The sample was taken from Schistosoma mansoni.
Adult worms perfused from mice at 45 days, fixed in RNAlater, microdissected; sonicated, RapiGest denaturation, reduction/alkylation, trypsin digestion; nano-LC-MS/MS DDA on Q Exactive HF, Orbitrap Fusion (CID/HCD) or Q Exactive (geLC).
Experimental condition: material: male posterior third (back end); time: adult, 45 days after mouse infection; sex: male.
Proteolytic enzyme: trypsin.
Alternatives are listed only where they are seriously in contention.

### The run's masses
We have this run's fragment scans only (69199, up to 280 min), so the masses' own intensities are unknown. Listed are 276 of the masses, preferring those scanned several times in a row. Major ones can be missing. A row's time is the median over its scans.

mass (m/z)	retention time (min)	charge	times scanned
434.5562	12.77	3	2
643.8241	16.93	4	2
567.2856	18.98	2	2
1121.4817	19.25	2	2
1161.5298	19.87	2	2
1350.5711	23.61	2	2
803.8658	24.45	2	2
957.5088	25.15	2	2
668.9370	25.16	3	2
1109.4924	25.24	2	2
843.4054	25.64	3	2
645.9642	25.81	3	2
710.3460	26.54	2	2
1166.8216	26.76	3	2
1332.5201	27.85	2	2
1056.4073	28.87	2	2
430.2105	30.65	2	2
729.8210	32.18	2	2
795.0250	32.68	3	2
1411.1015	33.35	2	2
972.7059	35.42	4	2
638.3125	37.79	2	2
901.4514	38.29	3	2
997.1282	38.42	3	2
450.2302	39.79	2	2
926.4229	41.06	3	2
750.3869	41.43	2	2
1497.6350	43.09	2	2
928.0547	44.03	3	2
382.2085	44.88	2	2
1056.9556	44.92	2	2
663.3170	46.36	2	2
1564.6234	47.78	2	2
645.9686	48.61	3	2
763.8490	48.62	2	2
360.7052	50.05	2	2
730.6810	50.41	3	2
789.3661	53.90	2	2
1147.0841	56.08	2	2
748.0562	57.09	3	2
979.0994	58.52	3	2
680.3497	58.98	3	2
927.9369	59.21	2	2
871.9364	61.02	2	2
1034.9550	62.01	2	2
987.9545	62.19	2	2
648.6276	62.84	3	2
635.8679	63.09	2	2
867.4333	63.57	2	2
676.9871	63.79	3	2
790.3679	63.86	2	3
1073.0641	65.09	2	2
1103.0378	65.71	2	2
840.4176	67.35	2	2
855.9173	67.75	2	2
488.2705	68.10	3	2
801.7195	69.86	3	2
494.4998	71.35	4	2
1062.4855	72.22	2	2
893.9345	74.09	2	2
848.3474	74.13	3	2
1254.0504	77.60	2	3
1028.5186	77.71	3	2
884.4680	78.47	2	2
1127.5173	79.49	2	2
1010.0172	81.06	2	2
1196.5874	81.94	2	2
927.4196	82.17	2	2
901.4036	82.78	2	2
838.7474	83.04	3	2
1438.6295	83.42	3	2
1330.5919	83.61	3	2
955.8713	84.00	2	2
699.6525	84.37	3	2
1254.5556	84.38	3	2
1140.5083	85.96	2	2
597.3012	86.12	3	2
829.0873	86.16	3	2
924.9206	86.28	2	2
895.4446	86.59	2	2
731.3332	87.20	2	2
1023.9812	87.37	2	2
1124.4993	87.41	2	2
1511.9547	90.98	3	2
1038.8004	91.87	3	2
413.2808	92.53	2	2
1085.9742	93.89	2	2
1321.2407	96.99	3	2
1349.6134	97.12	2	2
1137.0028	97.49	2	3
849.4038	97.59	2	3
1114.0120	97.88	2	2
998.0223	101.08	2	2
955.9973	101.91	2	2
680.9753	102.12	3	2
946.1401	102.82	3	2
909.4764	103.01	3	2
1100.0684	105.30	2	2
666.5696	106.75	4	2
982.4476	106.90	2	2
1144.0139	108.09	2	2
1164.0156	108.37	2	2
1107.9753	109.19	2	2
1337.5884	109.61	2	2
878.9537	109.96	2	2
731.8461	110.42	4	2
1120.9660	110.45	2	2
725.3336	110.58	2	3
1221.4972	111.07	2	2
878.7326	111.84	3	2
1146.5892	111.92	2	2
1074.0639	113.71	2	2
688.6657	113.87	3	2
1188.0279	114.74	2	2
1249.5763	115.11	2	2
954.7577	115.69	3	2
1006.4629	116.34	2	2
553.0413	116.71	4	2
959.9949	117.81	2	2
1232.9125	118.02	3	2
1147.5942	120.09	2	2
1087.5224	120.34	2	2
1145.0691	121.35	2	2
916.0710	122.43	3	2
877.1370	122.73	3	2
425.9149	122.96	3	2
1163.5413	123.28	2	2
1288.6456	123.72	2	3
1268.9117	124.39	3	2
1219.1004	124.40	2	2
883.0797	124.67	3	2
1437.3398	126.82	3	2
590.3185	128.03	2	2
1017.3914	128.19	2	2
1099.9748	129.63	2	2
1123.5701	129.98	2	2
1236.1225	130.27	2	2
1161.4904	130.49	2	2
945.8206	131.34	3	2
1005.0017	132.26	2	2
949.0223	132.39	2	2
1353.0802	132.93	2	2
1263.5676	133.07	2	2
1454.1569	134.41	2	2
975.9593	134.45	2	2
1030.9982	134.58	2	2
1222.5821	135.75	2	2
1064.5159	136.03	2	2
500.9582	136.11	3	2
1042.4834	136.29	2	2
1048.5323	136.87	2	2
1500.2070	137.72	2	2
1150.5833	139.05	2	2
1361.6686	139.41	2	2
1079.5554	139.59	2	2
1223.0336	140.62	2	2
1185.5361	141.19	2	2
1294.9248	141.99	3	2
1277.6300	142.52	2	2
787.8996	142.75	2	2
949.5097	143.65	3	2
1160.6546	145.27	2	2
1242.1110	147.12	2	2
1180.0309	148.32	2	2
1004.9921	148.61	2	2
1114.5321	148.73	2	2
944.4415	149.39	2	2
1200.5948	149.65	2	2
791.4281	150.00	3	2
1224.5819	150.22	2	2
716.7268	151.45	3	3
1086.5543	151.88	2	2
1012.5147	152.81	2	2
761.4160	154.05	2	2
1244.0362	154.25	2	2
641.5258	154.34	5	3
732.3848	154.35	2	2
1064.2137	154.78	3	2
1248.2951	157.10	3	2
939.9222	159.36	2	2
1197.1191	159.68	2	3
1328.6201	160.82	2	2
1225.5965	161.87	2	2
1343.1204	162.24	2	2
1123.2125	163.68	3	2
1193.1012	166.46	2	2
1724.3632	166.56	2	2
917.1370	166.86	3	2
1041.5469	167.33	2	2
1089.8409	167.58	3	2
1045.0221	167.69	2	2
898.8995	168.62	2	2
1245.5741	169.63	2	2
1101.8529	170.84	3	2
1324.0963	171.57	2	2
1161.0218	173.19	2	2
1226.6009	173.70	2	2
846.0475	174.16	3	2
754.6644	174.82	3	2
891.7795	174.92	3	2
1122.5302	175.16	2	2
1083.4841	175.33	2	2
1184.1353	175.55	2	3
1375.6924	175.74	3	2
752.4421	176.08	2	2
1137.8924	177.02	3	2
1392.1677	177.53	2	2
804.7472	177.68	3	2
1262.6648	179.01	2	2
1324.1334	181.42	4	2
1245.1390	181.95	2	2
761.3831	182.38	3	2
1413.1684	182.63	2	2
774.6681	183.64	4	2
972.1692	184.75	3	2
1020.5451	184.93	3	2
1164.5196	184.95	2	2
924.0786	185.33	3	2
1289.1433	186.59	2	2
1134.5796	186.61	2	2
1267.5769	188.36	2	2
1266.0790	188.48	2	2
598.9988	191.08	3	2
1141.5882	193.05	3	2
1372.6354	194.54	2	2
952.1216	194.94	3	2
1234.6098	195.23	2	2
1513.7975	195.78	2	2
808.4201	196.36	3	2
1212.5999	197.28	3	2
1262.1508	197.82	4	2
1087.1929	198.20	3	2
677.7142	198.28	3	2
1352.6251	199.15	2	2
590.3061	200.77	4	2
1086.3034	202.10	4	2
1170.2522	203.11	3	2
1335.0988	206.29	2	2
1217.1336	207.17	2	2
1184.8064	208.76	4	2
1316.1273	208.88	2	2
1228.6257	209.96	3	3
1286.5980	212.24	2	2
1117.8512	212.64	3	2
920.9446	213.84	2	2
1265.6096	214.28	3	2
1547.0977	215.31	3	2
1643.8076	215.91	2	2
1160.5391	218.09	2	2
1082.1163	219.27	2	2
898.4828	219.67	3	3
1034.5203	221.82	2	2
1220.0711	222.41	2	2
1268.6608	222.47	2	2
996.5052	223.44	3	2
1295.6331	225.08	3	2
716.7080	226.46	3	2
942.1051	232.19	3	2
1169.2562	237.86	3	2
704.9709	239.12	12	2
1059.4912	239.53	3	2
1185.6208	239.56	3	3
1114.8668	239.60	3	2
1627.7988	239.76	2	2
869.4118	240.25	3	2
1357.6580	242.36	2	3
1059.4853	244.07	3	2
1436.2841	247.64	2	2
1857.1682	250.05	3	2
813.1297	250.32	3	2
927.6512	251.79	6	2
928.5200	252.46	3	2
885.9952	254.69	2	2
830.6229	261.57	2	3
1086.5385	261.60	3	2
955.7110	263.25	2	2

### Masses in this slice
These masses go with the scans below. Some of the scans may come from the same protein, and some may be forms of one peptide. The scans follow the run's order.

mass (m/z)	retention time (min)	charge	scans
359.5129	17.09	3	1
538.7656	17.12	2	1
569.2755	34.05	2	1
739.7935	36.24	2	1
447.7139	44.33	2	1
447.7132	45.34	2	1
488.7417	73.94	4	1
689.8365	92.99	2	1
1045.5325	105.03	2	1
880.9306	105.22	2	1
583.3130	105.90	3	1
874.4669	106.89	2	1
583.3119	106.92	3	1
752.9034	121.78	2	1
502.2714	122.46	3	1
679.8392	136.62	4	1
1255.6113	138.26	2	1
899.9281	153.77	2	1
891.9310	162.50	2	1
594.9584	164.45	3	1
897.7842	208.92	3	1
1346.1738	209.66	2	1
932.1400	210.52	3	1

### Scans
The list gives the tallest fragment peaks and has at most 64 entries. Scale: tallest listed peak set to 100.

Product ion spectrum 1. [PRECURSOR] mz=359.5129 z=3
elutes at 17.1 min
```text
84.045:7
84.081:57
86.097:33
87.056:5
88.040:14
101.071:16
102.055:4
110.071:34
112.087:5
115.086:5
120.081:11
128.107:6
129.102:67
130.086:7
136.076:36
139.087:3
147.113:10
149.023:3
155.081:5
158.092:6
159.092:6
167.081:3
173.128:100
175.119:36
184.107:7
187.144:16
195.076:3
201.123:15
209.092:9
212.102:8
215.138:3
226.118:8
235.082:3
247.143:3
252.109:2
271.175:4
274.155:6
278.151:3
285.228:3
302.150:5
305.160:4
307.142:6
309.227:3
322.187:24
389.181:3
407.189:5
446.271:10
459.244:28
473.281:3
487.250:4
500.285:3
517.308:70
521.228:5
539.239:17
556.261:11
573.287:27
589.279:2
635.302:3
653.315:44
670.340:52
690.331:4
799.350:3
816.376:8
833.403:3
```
First choice: DKYPNHFR (secure, 99%)
Annotated peaks:
84.081: Imm-K-NH3
87.056: Imm-N
88.040: a1
110.071: Imm-H
112.087: Imm-R-NH3
120.081: Imm-F
136.076: Imm-Y
158.092: y1-NH3
175.119: y1
226.118: b2-H2O
305.160: y2-NH3
322.187: y2
389.181: b3-H2O
407.189: b3
459.244: y3
556.261: y4-NH3
573.287: y4
653.315: y5-NH3
670.340: y5
816.376: y6-NH3
833.403: y6

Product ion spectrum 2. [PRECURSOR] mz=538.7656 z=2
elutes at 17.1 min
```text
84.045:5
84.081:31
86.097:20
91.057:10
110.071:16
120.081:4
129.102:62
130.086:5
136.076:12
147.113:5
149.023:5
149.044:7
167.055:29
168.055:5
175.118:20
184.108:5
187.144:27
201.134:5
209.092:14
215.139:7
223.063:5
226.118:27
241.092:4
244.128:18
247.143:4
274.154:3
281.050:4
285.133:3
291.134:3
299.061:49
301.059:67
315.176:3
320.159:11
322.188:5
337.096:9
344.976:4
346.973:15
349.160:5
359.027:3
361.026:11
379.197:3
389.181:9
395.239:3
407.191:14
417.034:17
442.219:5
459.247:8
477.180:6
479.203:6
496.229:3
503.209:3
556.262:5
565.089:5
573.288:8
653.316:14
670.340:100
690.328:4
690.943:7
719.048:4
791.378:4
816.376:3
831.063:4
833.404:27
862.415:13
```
Same neutral mass as scan 1, in a different charge state and at about the same time. The peaks in common include that scan's b3, y1, y2, y3, y4, y5 and y6.
First choice: DKYPNHFR (secure, 99%)
Annotated peaks:
84.081: Imm-K-NH3
110.071: Imm-H
120.081: Imm-F
136.076: Imm-Y
175.118: y1
226.118: b2-H2O
244.128: b2
322.188: y2
349.160: int(PNH)
379.197: a3
389.181: b3-H2O
407.191: b3
442.219: y3-NH3
459.247: y3
496.229: int(PNHF)
556.262: y4-NH3
573.288: y4
653.316: y5-NH3
670.340: y5
816.376: y6-NH3
833.404: y6

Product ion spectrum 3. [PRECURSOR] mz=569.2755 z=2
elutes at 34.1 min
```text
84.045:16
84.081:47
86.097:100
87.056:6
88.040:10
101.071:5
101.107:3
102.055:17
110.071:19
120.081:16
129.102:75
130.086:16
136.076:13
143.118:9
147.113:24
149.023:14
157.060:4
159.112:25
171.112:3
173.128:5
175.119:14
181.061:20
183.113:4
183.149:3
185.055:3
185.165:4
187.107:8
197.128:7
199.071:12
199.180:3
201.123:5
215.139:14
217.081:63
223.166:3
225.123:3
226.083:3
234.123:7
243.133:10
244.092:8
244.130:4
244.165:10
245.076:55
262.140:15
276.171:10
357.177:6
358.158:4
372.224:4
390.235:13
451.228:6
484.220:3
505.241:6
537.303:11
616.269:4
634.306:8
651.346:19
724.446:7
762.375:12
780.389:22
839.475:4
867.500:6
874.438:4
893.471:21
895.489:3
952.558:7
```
First choice: DELENFKDK (secure, 99%)
Annotated peaks:
84.045: Imm-E-H2O
84.081: Imm-K-NH3
86.097: Imm-L/I
87.056: Imm-N
88.040: a1
101.107: Imm-K
102.055: Imm-E
120.081: Imm-F
129.102: y1-H2O
130.086: y1-NH3
147.113: y1
215.139: int(EL-CO)
217.081: a2
225.123: int(EL-H2O)
226.083: int(EN-H2O)
243.133: int(EL)
244.092: int(EN)
244.130: y2-H2O
245.076: b2
262.140: y2
276.171: int(FK)
357.177: int(LEN)
358.158: b3
372.224: y3-H2O
390.235: y3
505.241: int(NFKD)
537.303: y4
651.346: y5
762.375: y6-H2O
780.389: y6
893.471: y7

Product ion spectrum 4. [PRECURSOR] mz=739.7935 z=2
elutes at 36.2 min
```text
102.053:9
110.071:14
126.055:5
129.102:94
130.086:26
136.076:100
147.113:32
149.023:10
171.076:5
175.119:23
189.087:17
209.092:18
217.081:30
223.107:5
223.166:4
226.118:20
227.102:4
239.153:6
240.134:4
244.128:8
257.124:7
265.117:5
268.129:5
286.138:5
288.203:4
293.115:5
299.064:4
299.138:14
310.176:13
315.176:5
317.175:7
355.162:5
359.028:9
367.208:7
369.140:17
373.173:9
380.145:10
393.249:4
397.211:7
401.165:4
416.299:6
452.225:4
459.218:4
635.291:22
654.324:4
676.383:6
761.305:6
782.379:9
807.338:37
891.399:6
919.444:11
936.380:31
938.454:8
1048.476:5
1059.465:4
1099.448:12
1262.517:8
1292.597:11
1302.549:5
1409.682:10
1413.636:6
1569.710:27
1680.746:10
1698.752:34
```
First choice: SEYYEGDNSC[Carbamidomethyl]VR (secure, 99%)
Annotated peaks:
136.076: Imm-Y
175.119: y1
189.087: a2
217.081: b2
380.145: b3
635.291: y5
807.338: y7
936.380: y8
1099.448: y9
1262.517: y10

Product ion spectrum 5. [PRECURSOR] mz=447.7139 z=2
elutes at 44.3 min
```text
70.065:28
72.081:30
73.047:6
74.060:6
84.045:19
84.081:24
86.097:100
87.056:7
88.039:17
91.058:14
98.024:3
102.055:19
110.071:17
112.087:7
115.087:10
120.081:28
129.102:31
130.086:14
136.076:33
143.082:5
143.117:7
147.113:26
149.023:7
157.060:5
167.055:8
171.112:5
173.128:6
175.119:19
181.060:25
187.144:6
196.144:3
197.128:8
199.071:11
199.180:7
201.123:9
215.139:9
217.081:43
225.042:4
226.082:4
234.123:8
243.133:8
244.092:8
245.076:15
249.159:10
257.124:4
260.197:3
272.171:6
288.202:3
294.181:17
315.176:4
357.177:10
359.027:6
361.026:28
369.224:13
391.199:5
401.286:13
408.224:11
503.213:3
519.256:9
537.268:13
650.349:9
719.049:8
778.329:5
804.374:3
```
Relative to scan 3, this peptide measures about 243.12 Da lighter. Recurring here: that scan's b2 and y1. Moved by the same mass: scan 3's y4 to 294.181 (y2 here), y5 to 408.224 (y3 here), y6 to 537.268 (y4 here), y7 to 650.349 (y5 here).
First choice: DELENFK (secure, 99%)
Annotated peaks:
84.045: Imm-E-H2O
84.081: Imm-K-NH3
86.097: Imm-L/I
87.056: Imm-N
88.039: a1
102.055: Imm-E
120.081: Imm-F
129.102: y1-H2O
130.086: y1-NH3
147.113: y1
217.081: a2
245.076: b2
294.181: y2
357.177: int(LEN)
391.199: y3-NH3
408.224: y3
519.256: y4-H2O
537.268: y4
650.349: y5

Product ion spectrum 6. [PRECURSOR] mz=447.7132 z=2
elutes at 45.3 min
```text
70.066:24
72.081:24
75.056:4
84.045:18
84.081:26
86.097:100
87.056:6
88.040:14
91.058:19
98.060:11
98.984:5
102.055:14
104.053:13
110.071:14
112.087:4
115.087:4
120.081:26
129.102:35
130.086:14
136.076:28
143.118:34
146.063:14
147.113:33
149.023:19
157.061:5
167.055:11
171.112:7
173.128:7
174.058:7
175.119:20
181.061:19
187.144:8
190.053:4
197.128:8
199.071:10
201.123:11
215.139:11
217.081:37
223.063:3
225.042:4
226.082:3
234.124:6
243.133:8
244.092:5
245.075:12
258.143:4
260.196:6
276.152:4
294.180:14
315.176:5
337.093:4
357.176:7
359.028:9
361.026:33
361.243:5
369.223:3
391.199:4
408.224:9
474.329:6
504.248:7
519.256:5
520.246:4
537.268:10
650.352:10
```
The same precursor as scan 5. The peaks in common include scan 5's b2, y1, y2, y3, y4 and y5.
First choice: DELENFK (secure, 99%)
Annotated peaks:
84.045: Imm-E-H2O
84.081: Imm-K-NH3
86.097: Imm-L/I
87.056: Imm-N
88.040: a1
102.055: Imm-E
120.081: Imm-F
129.102: y1-H2O
130.086: y1-NH3
147.113: y1
217.081: a2
245.075: b2
294.180: y2
357.176: int(LEN)
391.199: y3-NH3
408.224: y3
504.248: int(LENF)
519.256: y4-H2O
520.246: y4-NH3
537.268: y4
650.352: y5

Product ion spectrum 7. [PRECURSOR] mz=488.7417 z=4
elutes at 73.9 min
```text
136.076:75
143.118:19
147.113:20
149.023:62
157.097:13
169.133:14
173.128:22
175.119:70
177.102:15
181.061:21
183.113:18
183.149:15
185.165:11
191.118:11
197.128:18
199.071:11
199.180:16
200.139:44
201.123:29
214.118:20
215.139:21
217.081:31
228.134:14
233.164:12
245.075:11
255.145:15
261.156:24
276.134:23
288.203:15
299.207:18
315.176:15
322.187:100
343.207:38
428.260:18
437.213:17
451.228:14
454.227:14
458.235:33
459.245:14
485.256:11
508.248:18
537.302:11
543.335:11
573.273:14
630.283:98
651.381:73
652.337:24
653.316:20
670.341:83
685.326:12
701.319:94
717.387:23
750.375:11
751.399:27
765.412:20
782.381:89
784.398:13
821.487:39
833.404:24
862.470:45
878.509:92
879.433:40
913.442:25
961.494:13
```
Relative to scan 1, the neutral mass is about 875.42 Da heavier. The peaks in common include scan 1's y1, y2, y3, y5 and y6.
First choice: DELENFKDKYPNHFR (probable, 90%)
Annotated peaks:
136.076: Imm-Y
175.119: y1
217.081: a2
245.075: b2
322.187: y2
451.228: y10^3+
459.245: y3
653.316: y5-NH3
670.341: y5
833.404: y6
961.494: y7
Probably co-isolated: VGGIYTVIR (2+), giving b2 157.097, b3 214.118, y2 288.203, y5 651.381, y7 821.487, y8 878.509

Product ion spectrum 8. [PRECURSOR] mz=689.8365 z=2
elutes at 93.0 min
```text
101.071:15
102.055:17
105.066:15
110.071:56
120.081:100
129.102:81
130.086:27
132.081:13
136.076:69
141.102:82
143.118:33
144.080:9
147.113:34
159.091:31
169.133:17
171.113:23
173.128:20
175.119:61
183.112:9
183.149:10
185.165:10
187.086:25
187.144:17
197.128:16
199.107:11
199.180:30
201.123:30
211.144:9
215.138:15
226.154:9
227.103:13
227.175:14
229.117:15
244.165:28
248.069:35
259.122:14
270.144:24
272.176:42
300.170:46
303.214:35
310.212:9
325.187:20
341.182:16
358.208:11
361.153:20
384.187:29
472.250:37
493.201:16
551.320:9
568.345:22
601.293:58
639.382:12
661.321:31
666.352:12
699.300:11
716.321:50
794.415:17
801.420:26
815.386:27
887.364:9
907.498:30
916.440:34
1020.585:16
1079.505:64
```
First choice: LWYTVN[Deamidated]EAPER (secure, 99%)
Annotated peaks:
102.055: Imm-E
136.076: Imm-Y
159.091: Imm-W
175.119: y1
272.176: a2
300.170: b2
384.187: y3-NH3
472.250: y4
601.293: y5
699.300: y6-NH3
716.321: y6
815.386: y7
916.440: y8
1079.505: y9

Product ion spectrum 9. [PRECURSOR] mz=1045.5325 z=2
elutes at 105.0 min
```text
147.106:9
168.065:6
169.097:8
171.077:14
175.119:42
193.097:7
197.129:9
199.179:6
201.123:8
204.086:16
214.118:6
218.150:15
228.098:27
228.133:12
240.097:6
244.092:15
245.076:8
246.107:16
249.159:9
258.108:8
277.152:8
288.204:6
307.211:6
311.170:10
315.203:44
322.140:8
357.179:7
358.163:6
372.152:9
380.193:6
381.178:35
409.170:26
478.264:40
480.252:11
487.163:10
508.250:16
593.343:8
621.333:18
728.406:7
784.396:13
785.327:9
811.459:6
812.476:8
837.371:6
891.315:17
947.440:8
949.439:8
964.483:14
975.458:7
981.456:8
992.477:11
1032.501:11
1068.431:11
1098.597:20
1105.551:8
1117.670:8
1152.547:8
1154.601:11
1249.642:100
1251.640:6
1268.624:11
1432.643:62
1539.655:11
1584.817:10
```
First choice: STGYVNEQILQEHIYPAK (secure, 99%)
Annotated peaks:
171.077: b2-H2O
201.123: y2-NH3
218.150: y2
228.098: b3-H2O
246.107: b3
315.203: y3
322.140: int(TGY)
372.152: int(NEQ)
380.193: int(EHI)
381.178: a4
409.170: b4
478.264: y4
508.250: b5
728.406: y6
975.458: b9-NH3
992.477: b9
1098.597: y9
1105.551: b10

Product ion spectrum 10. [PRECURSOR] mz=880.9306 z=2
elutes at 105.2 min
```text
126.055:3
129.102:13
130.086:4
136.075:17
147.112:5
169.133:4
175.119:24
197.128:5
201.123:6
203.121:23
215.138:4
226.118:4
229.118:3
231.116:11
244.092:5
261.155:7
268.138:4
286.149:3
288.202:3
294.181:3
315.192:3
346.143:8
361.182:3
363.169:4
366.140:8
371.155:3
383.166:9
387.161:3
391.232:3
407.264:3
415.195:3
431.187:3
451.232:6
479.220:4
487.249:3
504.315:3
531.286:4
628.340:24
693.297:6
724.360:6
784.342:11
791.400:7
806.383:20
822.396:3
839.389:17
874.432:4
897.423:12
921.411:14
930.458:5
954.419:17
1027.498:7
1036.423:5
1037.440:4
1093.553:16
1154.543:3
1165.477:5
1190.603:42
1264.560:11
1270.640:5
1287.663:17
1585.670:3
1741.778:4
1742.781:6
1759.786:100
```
First choice: MVDQPPPVISSFSDNK (secure, 99%)
Annotated peaks:
129.102: y1-H2O
130.086: y1-NH3
147.112: y1
203.121: a2
231.116: b2
261.155: y2
294.181: int(PPV)
346.143: b3
391.232: int(PPPV)
407.264: int(PPVI)
504.315: int(PPPVI)
784.342: y7
897.423: y8
1093.553: y10
1190.603: y11
1270.640: y12-NH3
1287.663: y12

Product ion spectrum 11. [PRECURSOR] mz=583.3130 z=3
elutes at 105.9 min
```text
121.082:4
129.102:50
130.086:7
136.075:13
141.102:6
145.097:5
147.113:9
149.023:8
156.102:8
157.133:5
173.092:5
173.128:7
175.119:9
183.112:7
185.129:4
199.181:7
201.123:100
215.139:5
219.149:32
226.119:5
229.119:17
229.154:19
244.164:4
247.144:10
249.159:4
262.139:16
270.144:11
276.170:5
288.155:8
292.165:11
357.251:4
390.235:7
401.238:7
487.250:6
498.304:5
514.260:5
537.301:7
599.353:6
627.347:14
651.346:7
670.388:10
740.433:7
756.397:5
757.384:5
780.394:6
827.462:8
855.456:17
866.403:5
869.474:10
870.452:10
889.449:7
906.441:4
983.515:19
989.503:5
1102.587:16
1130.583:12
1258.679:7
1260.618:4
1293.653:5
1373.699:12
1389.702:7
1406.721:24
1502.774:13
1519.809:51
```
Relative to scan 3, this peptide measures about 610.38 Da heavier. Shared peaks include scan 3's y1, y2, y3, y4, y5 and y6. Shifted by that mass: scan 3's b2 to 855.456 (b7 here).
First choice: DIILRDELENFKDK (secure, 99%)
Annotated peaks:
129.102: y1-H2O
130.086: y1-NH3
147.113: y1
201.123: a2
229.119: b2
262.139: y2
390.235: y3
498.304: int(ILRD)
514.260: int(LRDE)
537.301: y4
651.346: y5
780.394: y6
827.462: a7
855.456: b7
1293.653: y10
1389.702: y11-NH3
1406.721: y11
1502.774: y12-NH3
1519.809: y12

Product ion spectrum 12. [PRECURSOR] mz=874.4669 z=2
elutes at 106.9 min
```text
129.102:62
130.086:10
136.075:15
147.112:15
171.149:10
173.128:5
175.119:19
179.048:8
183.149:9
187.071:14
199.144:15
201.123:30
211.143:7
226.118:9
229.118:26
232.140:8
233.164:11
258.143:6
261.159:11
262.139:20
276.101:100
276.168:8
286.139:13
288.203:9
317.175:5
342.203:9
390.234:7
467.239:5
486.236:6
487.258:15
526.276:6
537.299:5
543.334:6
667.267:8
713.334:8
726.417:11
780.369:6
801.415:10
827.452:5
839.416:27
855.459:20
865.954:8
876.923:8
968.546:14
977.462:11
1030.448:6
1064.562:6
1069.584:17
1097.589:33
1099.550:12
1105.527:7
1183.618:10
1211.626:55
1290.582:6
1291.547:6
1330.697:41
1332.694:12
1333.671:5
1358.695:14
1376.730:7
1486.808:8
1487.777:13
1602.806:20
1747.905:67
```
Same neutral mass as scan 11, in a different charge state. Recurring here: that scan's b2, b7, y1, y2, y3 and y4.
First choice: DIILRDELENFKDK (secure, 99%)
Annotated peaks:
129.102: y1-H2O
130.086: y1-NH3
147.112: y1
201.123: a2
229.118: b2
262.139: y2
342.203: b3
390.234: y3
537.299: y4
726.417: b6
801.415: b13^2+
855.459: b7
865.954: precursor-NH3^2+
968.546: b8
1069.584: a9
1097.589: b9
1211.626: b10
1330.697: a11
1358.695: b11
1486.808: b12

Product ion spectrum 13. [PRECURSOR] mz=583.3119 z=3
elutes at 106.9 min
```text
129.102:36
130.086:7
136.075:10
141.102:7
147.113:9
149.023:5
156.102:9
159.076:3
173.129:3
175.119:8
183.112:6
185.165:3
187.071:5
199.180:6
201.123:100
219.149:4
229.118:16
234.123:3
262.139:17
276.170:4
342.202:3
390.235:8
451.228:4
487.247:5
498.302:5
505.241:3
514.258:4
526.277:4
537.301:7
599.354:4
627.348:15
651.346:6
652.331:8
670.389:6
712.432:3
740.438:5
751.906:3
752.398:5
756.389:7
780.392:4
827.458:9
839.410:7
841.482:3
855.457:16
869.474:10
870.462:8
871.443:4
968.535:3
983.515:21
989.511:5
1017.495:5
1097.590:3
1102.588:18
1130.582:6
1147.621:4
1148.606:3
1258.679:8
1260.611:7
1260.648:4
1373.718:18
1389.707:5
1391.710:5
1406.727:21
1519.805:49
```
Same precursor as scan 11. The peaks in common include that scan's y1, y2, y3, y4, y5, y6, y11 and y12.
First choice: DIILRDELENFKDK (secure, 99%)
Annotated peaks:
129.102: y1-H2O
130.086: y1-NH3
147.113: y1
201.123: a2
229.118: b2
262.139: y2
276.170: int(FK)
342.202: b3
390.235: y3
498.302: int(ILRD)
505.241: int(NFKD)
514.258: int(LRDE)
537.301: y4
651.346: y5
780.392: y6
827.458: a7
855.457: b7
968.535: b8
1097.590: b9
1389.707: y11-NH3
1406.727: y11
1519.805: y12

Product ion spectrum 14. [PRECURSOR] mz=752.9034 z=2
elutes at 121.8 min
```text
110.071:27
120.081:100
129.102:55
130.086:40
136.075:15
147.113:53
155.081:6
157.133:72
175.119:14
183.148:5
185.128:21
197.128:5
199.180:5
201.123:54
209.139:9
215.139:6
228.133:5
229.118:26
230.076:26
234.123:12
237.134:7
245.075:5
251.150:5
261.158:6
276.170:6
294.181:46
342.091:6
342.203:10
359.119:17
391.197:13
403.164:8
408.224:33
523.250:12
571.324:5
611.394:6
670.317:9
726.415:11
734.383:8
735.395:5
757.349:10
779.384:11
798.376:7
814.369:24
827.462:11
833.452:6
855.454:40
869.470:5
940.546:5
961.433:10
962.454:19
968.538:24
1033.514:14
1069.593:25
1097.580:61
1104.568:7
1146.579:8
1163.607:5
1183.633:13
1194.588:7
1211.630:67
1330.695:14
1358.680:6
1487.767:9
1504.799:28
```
Against scan 13, the neutral mass is about 243.12 Da lighter. The peaks in common include scan 13's b2, b3, b7, b8, b9 and y1. Moved by the same mass: scan 13's y4 to 294.181 (y2 here), y5 to 408.224 (y3 here), y11 to 1163.607 (y9 here).
First choice: DIILRDELENFK (secure, 99%)
Annotated peaks:
120.081: Imm-F
129.102: y1-H2O
130.086: y1-NH3
147.113: y1
201.123: a2
229.118: b2
245.075: int(DE)
276.170: y2-H2O
294.181: y2
342.203: b3
391.197: y3-NH3
408.224: y3
611.394: b5
726.415: b6
779.384: y6
827.462: a7
855.454: b7
940.546: a8
968.538: b8
1069.593: a9
1097.580: b9
1146.579: y9-NH3
1163.607: y9
1183.633: a10
1194.588: b10-NH3
1211.630: b10
1330.695: a11
1358.680: b11
1504.799: precursor

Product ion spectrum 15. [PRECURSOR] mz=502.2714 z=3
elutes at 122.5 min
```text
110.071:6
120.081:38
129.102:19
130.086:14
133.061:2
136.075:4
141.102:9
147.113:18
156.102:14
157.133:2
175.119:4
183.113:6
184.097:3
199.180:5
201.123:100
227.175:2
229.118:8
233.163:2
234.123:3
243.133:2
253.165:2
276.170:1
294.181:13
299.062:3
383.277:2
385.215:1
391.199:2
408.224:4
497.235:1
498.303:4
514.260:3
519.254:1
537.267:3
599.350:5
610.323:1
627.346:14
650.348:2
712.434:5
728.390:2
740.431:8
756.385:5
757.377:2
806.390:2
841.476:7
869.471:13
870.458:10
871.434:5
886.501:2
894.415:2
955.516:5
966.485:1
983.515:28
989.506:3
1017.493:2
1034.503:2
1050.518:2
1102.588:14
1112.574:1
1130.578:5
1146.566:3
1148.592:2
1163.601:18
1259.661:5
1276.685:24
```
The same neutral mass as scan 14, in a different charge state. Shared peaks include that scan's b2, y1, y2, y3 and y9.
First choice: DIILRDELENFK (secure, 99%)
Annotated peaks:
120.081: Imm-F
129.102: y1-H2O
130.086: y1-NH3
147.113: y1
199.180: int(II-CO)
201.123: a2
227.175: int(II)
229.118: b2
243.133: int(EL)
276.170: y2-H2O
294.181: y2
383.277: int(ILR)
385.215: int(LRD)
391.199: y3-NH3
408.224: y3
498.303: int(ILRD)
514.260: int(LRDE)
519.254: y4-H2O
537.267: y4
650.348: y5
894.415: y7
1050.518: y8
1146.566: y9-NH3
1163.601: y9
1259.661: y10-NH3
1276.685: y10

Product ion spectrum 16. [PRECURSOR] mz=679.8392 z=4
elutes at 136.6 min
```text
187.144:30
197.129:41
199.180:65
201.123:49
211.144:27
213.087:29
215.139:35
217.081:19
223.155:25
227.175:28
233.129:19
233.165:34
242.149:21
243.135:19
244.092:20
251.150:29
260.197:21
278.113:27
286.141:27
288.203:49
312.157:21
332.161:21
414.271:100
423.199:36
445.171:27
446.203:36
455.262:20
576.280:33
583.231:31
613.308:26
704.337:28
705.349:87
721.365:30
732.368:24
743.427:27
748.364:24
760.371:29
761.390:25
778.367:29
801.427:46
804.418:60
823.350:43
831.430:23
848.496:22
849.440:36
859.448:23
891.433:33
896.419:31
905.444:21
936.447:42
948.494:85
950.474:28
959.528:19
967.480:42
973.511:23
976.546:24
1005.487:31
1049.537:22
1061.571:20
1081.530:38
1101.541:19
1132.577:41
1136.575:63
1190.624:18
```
First choice: FKPAYNPYTEPSMEIFSYHPGLK (probable, 90%)
Annotated peaks:
260.197: y2
414.271: y4
704.337: b6-NH3
721.365: b6
801.427: y7
948.494: y8
1061.571: y9
1190.624: y10

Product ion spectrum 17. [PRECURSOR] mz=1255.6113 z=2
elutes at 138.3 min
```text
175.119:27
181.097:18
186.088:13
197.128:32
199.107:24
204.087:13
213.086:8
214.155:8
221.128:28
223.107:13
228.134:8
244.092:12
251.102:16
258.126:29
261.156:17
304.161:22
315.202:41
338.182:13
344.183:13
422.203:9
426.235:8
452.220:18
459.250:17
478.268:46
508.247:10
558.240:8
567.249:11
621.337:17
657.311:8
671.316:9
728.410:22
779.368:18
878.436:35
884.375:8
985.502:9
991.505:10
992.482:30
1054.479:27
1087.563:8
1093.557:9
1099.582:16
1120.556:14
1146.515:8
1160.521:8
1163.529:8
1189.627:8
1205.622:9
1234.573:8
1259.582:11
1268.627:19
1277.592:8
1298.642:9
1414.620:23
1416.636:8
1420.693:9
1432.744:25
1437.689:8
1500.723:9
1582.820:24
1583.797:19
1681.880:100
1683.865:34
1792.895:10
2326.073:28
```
Compared with scan 9, the neutral mass is about 420.16 Da heavier. The peaks in common include that scan's y3, y4 and y6.
First choice: WAYSTGYVNEQILQEHIYPAK (probable, 90%)
Annotated peaks:
258.126: b2
315.202: y3
478.268: y4
508.247: int(LQEH)
728.410: y6
985.502: y8
1582.820: y13
1681.880: y14

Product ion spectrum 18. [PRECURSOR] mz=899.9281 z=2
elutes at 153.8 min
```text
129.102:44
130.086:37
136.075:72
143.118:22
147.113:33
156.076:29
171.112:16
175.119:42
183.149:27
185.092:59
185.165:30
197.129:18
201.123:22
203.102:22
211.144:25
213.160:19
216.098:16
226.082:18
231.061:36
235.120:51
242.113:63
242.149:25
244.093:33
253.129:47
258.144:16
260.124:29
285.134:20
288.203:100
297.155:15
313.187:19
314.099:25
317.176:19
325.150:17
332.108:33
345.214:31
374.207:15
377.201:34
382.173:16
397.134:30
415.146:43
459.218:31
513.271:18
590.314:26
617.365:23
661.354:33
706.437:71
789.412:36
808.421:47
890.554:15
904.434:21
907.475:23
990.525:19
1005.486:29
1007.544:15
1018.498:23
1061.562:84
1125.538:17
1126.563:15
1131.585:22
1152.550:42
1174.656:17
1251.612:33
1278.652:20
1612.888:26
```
First choice: DDTTQIAM[Oxidation]VFANVTEK (secure, 99%)
Annotated peaks:
129.102: y1-H2O
130.086: y1-NH3
147.113: y1
231.061: b2
258.144: y2-H2O
314.099: b3-H2O
332.108: b3
377.201: y3
415.146: b4-H2O
590.314: y5
661.354: y6
808.421: y7
907.475: y8
990.525: y9-CH4SO
1061.562: y10-CH4SO

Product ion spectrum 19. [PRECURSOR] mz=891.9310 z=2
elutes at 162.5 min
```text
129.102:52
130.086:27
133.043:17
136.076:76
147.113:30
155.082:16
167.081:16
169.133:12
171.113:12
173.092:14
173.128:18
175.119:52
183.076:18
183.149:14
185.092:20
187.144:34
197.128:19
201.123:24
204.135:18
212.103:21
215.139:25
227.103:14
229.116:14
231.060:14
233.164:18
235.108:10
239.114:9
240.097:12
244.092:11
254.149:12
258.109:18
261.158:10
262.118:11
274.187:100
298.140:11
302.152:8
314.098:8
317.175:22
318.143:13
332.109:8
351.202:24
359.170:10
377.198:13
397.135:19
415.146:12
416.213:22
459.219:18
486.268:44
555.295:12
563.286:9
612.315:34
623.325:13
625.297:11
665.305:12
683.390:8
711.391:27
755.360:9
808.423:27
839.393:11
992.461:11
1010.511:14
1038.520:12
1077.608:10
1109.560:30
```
Relative to scan 18, the neutral mass is about 15.99 Da lighter. The peaks in common include scan 18's b2, b3, y1, y3 and y7.
First choice: DDTTQIAMVFANVTEK (probable, 90%)
Annotated peaks:
129.102: y1-H2O
130.086: y1-NH3
147.113: y1
231.060: b2
314.098: b3-H2O
332.109: b3
377.198: y3
415.146: b4-H2O
555.295: y10^2+
808.423: y7
1038.520: y9
1109.560: y10

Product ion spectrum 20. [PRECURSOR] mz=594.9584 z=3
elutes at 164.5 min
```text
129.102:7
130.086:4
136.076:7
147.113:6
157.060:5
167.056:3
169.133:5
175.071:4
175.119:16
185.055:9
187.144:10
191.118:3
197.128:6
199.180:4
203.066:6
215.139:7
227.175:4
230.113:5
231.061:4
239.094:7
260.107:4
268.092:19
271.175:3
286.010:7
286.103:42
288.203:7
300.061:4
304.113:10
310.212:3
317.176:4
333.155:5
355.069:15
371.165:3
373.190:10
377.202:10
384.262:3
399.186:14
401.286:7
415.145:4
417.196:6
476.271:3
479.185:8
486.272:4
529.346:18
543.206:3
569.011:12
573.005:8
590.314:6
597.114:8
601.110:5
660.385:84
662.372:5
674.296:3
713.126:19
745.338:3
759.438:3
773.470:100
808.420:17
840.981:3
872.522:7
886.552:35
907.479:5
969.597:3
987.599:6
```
Same neutral mass as scan 19, at another charge, but 2 min later. The peaks in common include scan 19's b2, y1, y3 and y7.
First choice: DDTTQIAMVFANVTEK (probable, 90%)
Annotated peaks:
129.102: y1-H2O
130.086: y1-NH3
147.113: y1
203.066: a2
231.061: b2
304.113: a3
377.202: y3
415.145: b4-H2O
476.271: y4
543.206: b5-H2O
590.314: y5
674.296: b6
745.338: b7
808.420: y7
907.479: y8

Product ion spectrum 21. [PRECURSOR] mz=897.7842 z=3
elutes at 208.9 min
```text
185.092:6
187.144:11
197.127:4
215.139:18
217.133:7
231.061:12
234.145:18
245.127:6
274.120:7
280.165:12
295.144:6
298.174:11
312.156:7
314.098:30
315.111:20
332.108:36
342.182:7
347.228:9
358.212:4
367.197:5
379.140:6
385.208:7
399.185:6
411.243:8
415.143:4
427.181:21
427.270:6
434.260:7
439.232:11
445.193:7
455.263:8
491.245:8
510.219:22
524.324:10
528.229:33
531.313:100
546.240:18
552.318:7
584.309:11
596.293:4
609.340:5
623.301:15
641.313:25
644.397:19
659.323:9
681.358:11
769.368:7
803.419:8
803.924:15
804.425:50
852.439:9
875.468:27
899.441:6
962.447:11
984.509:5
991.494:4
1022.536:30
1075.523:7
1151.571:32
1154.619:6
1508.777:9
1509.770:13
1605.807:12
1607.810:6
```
First choice: DDTITLIC[Carbamidomethyl]GPPPFIEFAC[Carbamidomethyl]LPSLSK (secure, 99%)
Annotated peaks:
185.092: int(PS)
187.144: int(TI-CO)
197.127: int(TI-H2O)
215.139: int(TI)
217.133: int(PF-CO)
231.061: b2
234.145: y2
245.127: int(PF)
274.120: int(IC[Carbamidomethyl])
280.165: int(LPS-H2O)
298.174: int(LPS)
314.098: b3-H2O
315.111: int(C[Carbamidomethyl]GP)
332.108: b3
342.182: int(PPF)
347.228: y3
358.212: int(PFI)
379.140: int(FAC[Carbamidomethyl])
385.208: int(PSLS)
427.181: b4-H2O
434.260: y4
439.232: int(PPPF)
445.193: b4
455.263: int(PPFI)
528.229: b5-H2O
531.313: y5
546.240: b5
552.318: int(PPPFI)
584.309: int(PPFIE)
641.313: b6-H2O
644.397: y6
659.323: b6
681.358: int(PPPFIE)
803.419: y14^2+
803.924: y14^2+ 13C
804.425: y7
875.468: y8
1022.536: y9
1151.571: y10
1508.777: y13
1509.770: y13 13C

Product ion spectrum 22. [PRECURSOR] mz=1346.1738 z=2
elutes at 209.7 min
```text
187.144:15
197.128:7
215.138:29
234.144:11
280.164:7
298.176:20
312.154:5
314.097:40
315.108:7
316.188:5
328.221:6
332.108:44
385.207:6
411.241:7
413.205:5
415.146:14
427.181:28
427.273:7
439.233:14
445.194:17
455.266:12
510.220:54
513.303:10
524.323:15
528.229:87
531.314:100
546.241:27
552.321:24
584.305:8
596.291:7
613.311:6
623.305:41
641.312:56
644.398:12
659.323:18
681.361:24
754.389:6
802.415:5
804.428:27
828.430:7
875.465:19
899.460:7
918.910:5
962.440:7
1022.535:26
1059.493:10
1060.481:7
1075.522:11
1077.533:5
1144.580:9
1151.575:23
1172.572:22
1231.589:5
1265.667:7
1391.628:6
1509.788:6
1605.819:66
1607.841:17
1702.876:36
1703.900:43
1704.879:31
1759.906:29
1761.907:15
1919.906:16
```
The same neutral mass as scan 21, in a different charge state. The peaks in common include scan 21's b6, y2, y5, y6, y7, y8, y9 and y10.
First choice: DDTITLIC[Carbamidomethyl]GPPPFIEFAC[Carbamidomethyl]LPSLSK (secure, 99%)
Annotated peaks:
187.144: int(TI-CO)
197.128: int(TI-H2O)
215.138: int(TI)
234.144: y2
280.164: int(LPS-H2O)
298.176: int(LPS)
314.097: b3-H2O
316.188: int(TIT)
328.221: int(ITL)
332.108: b3
385.207: int(PSLS)
427.181: b4-H2O
439.233: int(PPPF)
445.194: b4
455.266: int(PPFI)
513.303: y5-H2O
528.229: b5-H2O
531.314: y5
546.241: b5
552.321: int(PPPFI)
584.305: int(PPFIE)
641.312: b6-H2O
644.398: y6
659.323: b6
681.361: int(PPPFIE)
804.428: y7
875.465: y8
1022.535: y9
1151.575: y10
1605.819: y14
1702.876: y15
1759.906: y16

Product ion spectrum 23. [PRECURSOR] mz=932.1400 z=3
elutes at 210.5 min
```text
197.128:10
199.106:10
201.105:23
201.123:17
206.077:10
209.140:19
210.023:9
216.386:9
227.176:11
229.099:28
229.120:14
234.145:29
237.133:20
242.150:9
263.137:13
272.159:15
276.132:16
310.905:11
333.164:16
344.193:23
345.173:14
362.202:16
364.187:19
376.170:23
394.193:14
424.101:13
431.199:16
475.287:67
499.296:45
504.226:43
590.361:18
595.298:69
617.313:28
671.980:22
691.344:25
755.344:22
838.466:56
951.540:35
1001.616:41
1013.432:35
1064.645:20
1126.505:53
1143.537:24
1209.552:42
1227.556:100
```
First choice: HVNMIC[Carbamidomethyl]GGSGITPMFQLLSYILQSK (secure, 99%)
Annotated peaks:
199.106: int(TP)
201.105: int(PM-CO)
201.123: int(LS)
209.140: a2
227.176: int(LL)
229.099: int(PM)
234.145: y2
237.133: b2
242.150: int(QL)
272.159: int(GIT)
276.132: int(FQ)
333.164: b3-H2O
344.193: y3-H2O
345.173: y3-NH3
362.202: y3
364.187: int(LSY)
376.170: int(PMF)
475.287: y4
504.226: int(PMFQ)
595.298: b5
617.313: int(PMFQL)
755.344: b6
838.466: y7
951.540: y8
1013.432: b10
1064.645: y9
1126.505: b11
1209.552: b12-H2O
1227.556: b12

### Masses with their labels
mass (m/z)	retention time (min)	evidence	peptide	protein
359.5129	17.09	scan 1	DKYPNHFR	NADH-cytochrome b5 reductase (G4LXR9)
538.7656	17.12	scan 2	DKYPNHFR	NADH-cytochrome b5 reductase (G4LXR9)
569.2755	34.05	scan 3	DELENFKDK	NADH-cytochrome b5 reductase (G4LXR9)
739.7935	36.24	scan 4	SEYYEGDNSC[Carbamidomethyl]VR	Proteolipid protein (A0A3Q0KHN5)
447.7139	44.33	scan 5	DELENFK	NADH-cytochrome b5 reductase (G4LXR9)
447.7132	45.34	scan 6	DELENFK	NADH-cytochrome b5 reductase (G4LXR9)
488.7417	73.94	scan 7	DELENFKDKYPNHFR	NADH-cytochrome b5 reductase (G4LXR9)
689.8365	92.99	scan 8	LWYTVN[Deamidated]EAPER	NADH-cytochrome b5 reductase (G4LXR9)
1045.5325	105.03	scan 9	STGYVNEQILQEHIYPAK	NADH-cytochrome b5 reductase (G4LXR9)
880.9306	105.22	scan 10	MVDQPPPVISSFSDNK	Proteolipid protein (A0A3Q0KHN5)
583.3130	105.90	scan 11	DIILRDELENFKDK	NADH-cytochrome b5 reductase (G4LXR9)
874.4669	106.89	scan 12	DIILRDELENFKDK	NADH-cytochrome b5 reductase (G4LXR9)
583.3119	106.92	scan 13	DIILRDELENFKDK	NADH-cytochrome b5 reductase (G4LXR9)
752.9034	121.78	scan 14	DIILRDELENFK	NADH-cytochrome b5 reductase (G4LXR9)
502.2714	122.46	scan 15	DIILRDELENFK	NADH-cytochrome b5 reductase (G4LXR9)
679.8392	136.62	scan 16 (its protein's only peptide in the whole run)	FKPAYNPYTEPSMEIFSYHPGLK	phenylalanine--tRNA ligase (A0A5K4F604) (rests on one peptide)
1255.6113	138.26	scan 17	WAYSTGYVNEQILQEHIYPAK	NADH-cytochrome b5 reductase (G4LXR9)
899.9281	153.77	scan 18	DDTTQIAM[Oxidation]VFANVTEK	NADH-cytochrome b5 reductase (G4LXR9)
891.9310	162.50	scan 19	DDTTQIAMVFANVTEK	NADH-cytochrome b5 reductase (G4LXR9)
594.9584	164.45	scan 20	DDTTQIAMVFANVTEK	NADH-cytochrome b5 reductase (G4LXR9)
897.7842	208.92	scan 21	DDTITLIC[Carbamidomethyl]GPPPFIEFAC[Carbamidomethyl]LPSLSK	NADH-cytochrome b5 reductase (G4LXR9)
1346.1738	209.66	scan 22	DDTITLIC[Carbamidomethyl]GPPPFIEFAC[Carbamidomethyl]LPSLSK	NADH-cytochrome b5 reductase (G4LXR9)
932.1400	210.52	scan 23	HVNMIC[Carbamidomethyl]GGSGITPMFQLLSYILQSK	NADH-cytochrome b5 reductase (G4LXR9)

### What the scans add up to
- Scans 1, 2, 3, 5, 6, 7, 8, 9, 11, 12, 13, 14, 15, 17, 18, 19, 20, 21, 22 and 23: 12 peptides of NADH-cytochrome b5 reductase (G4LXR9). These scans cover residues 177-293 of its 304 residues.
- Scans 4 and 10: 2 peptides of Proteolipid protein (A0A3Q0KHN5). These scans cover residues 2-13 and 239-254 of its 380 residues.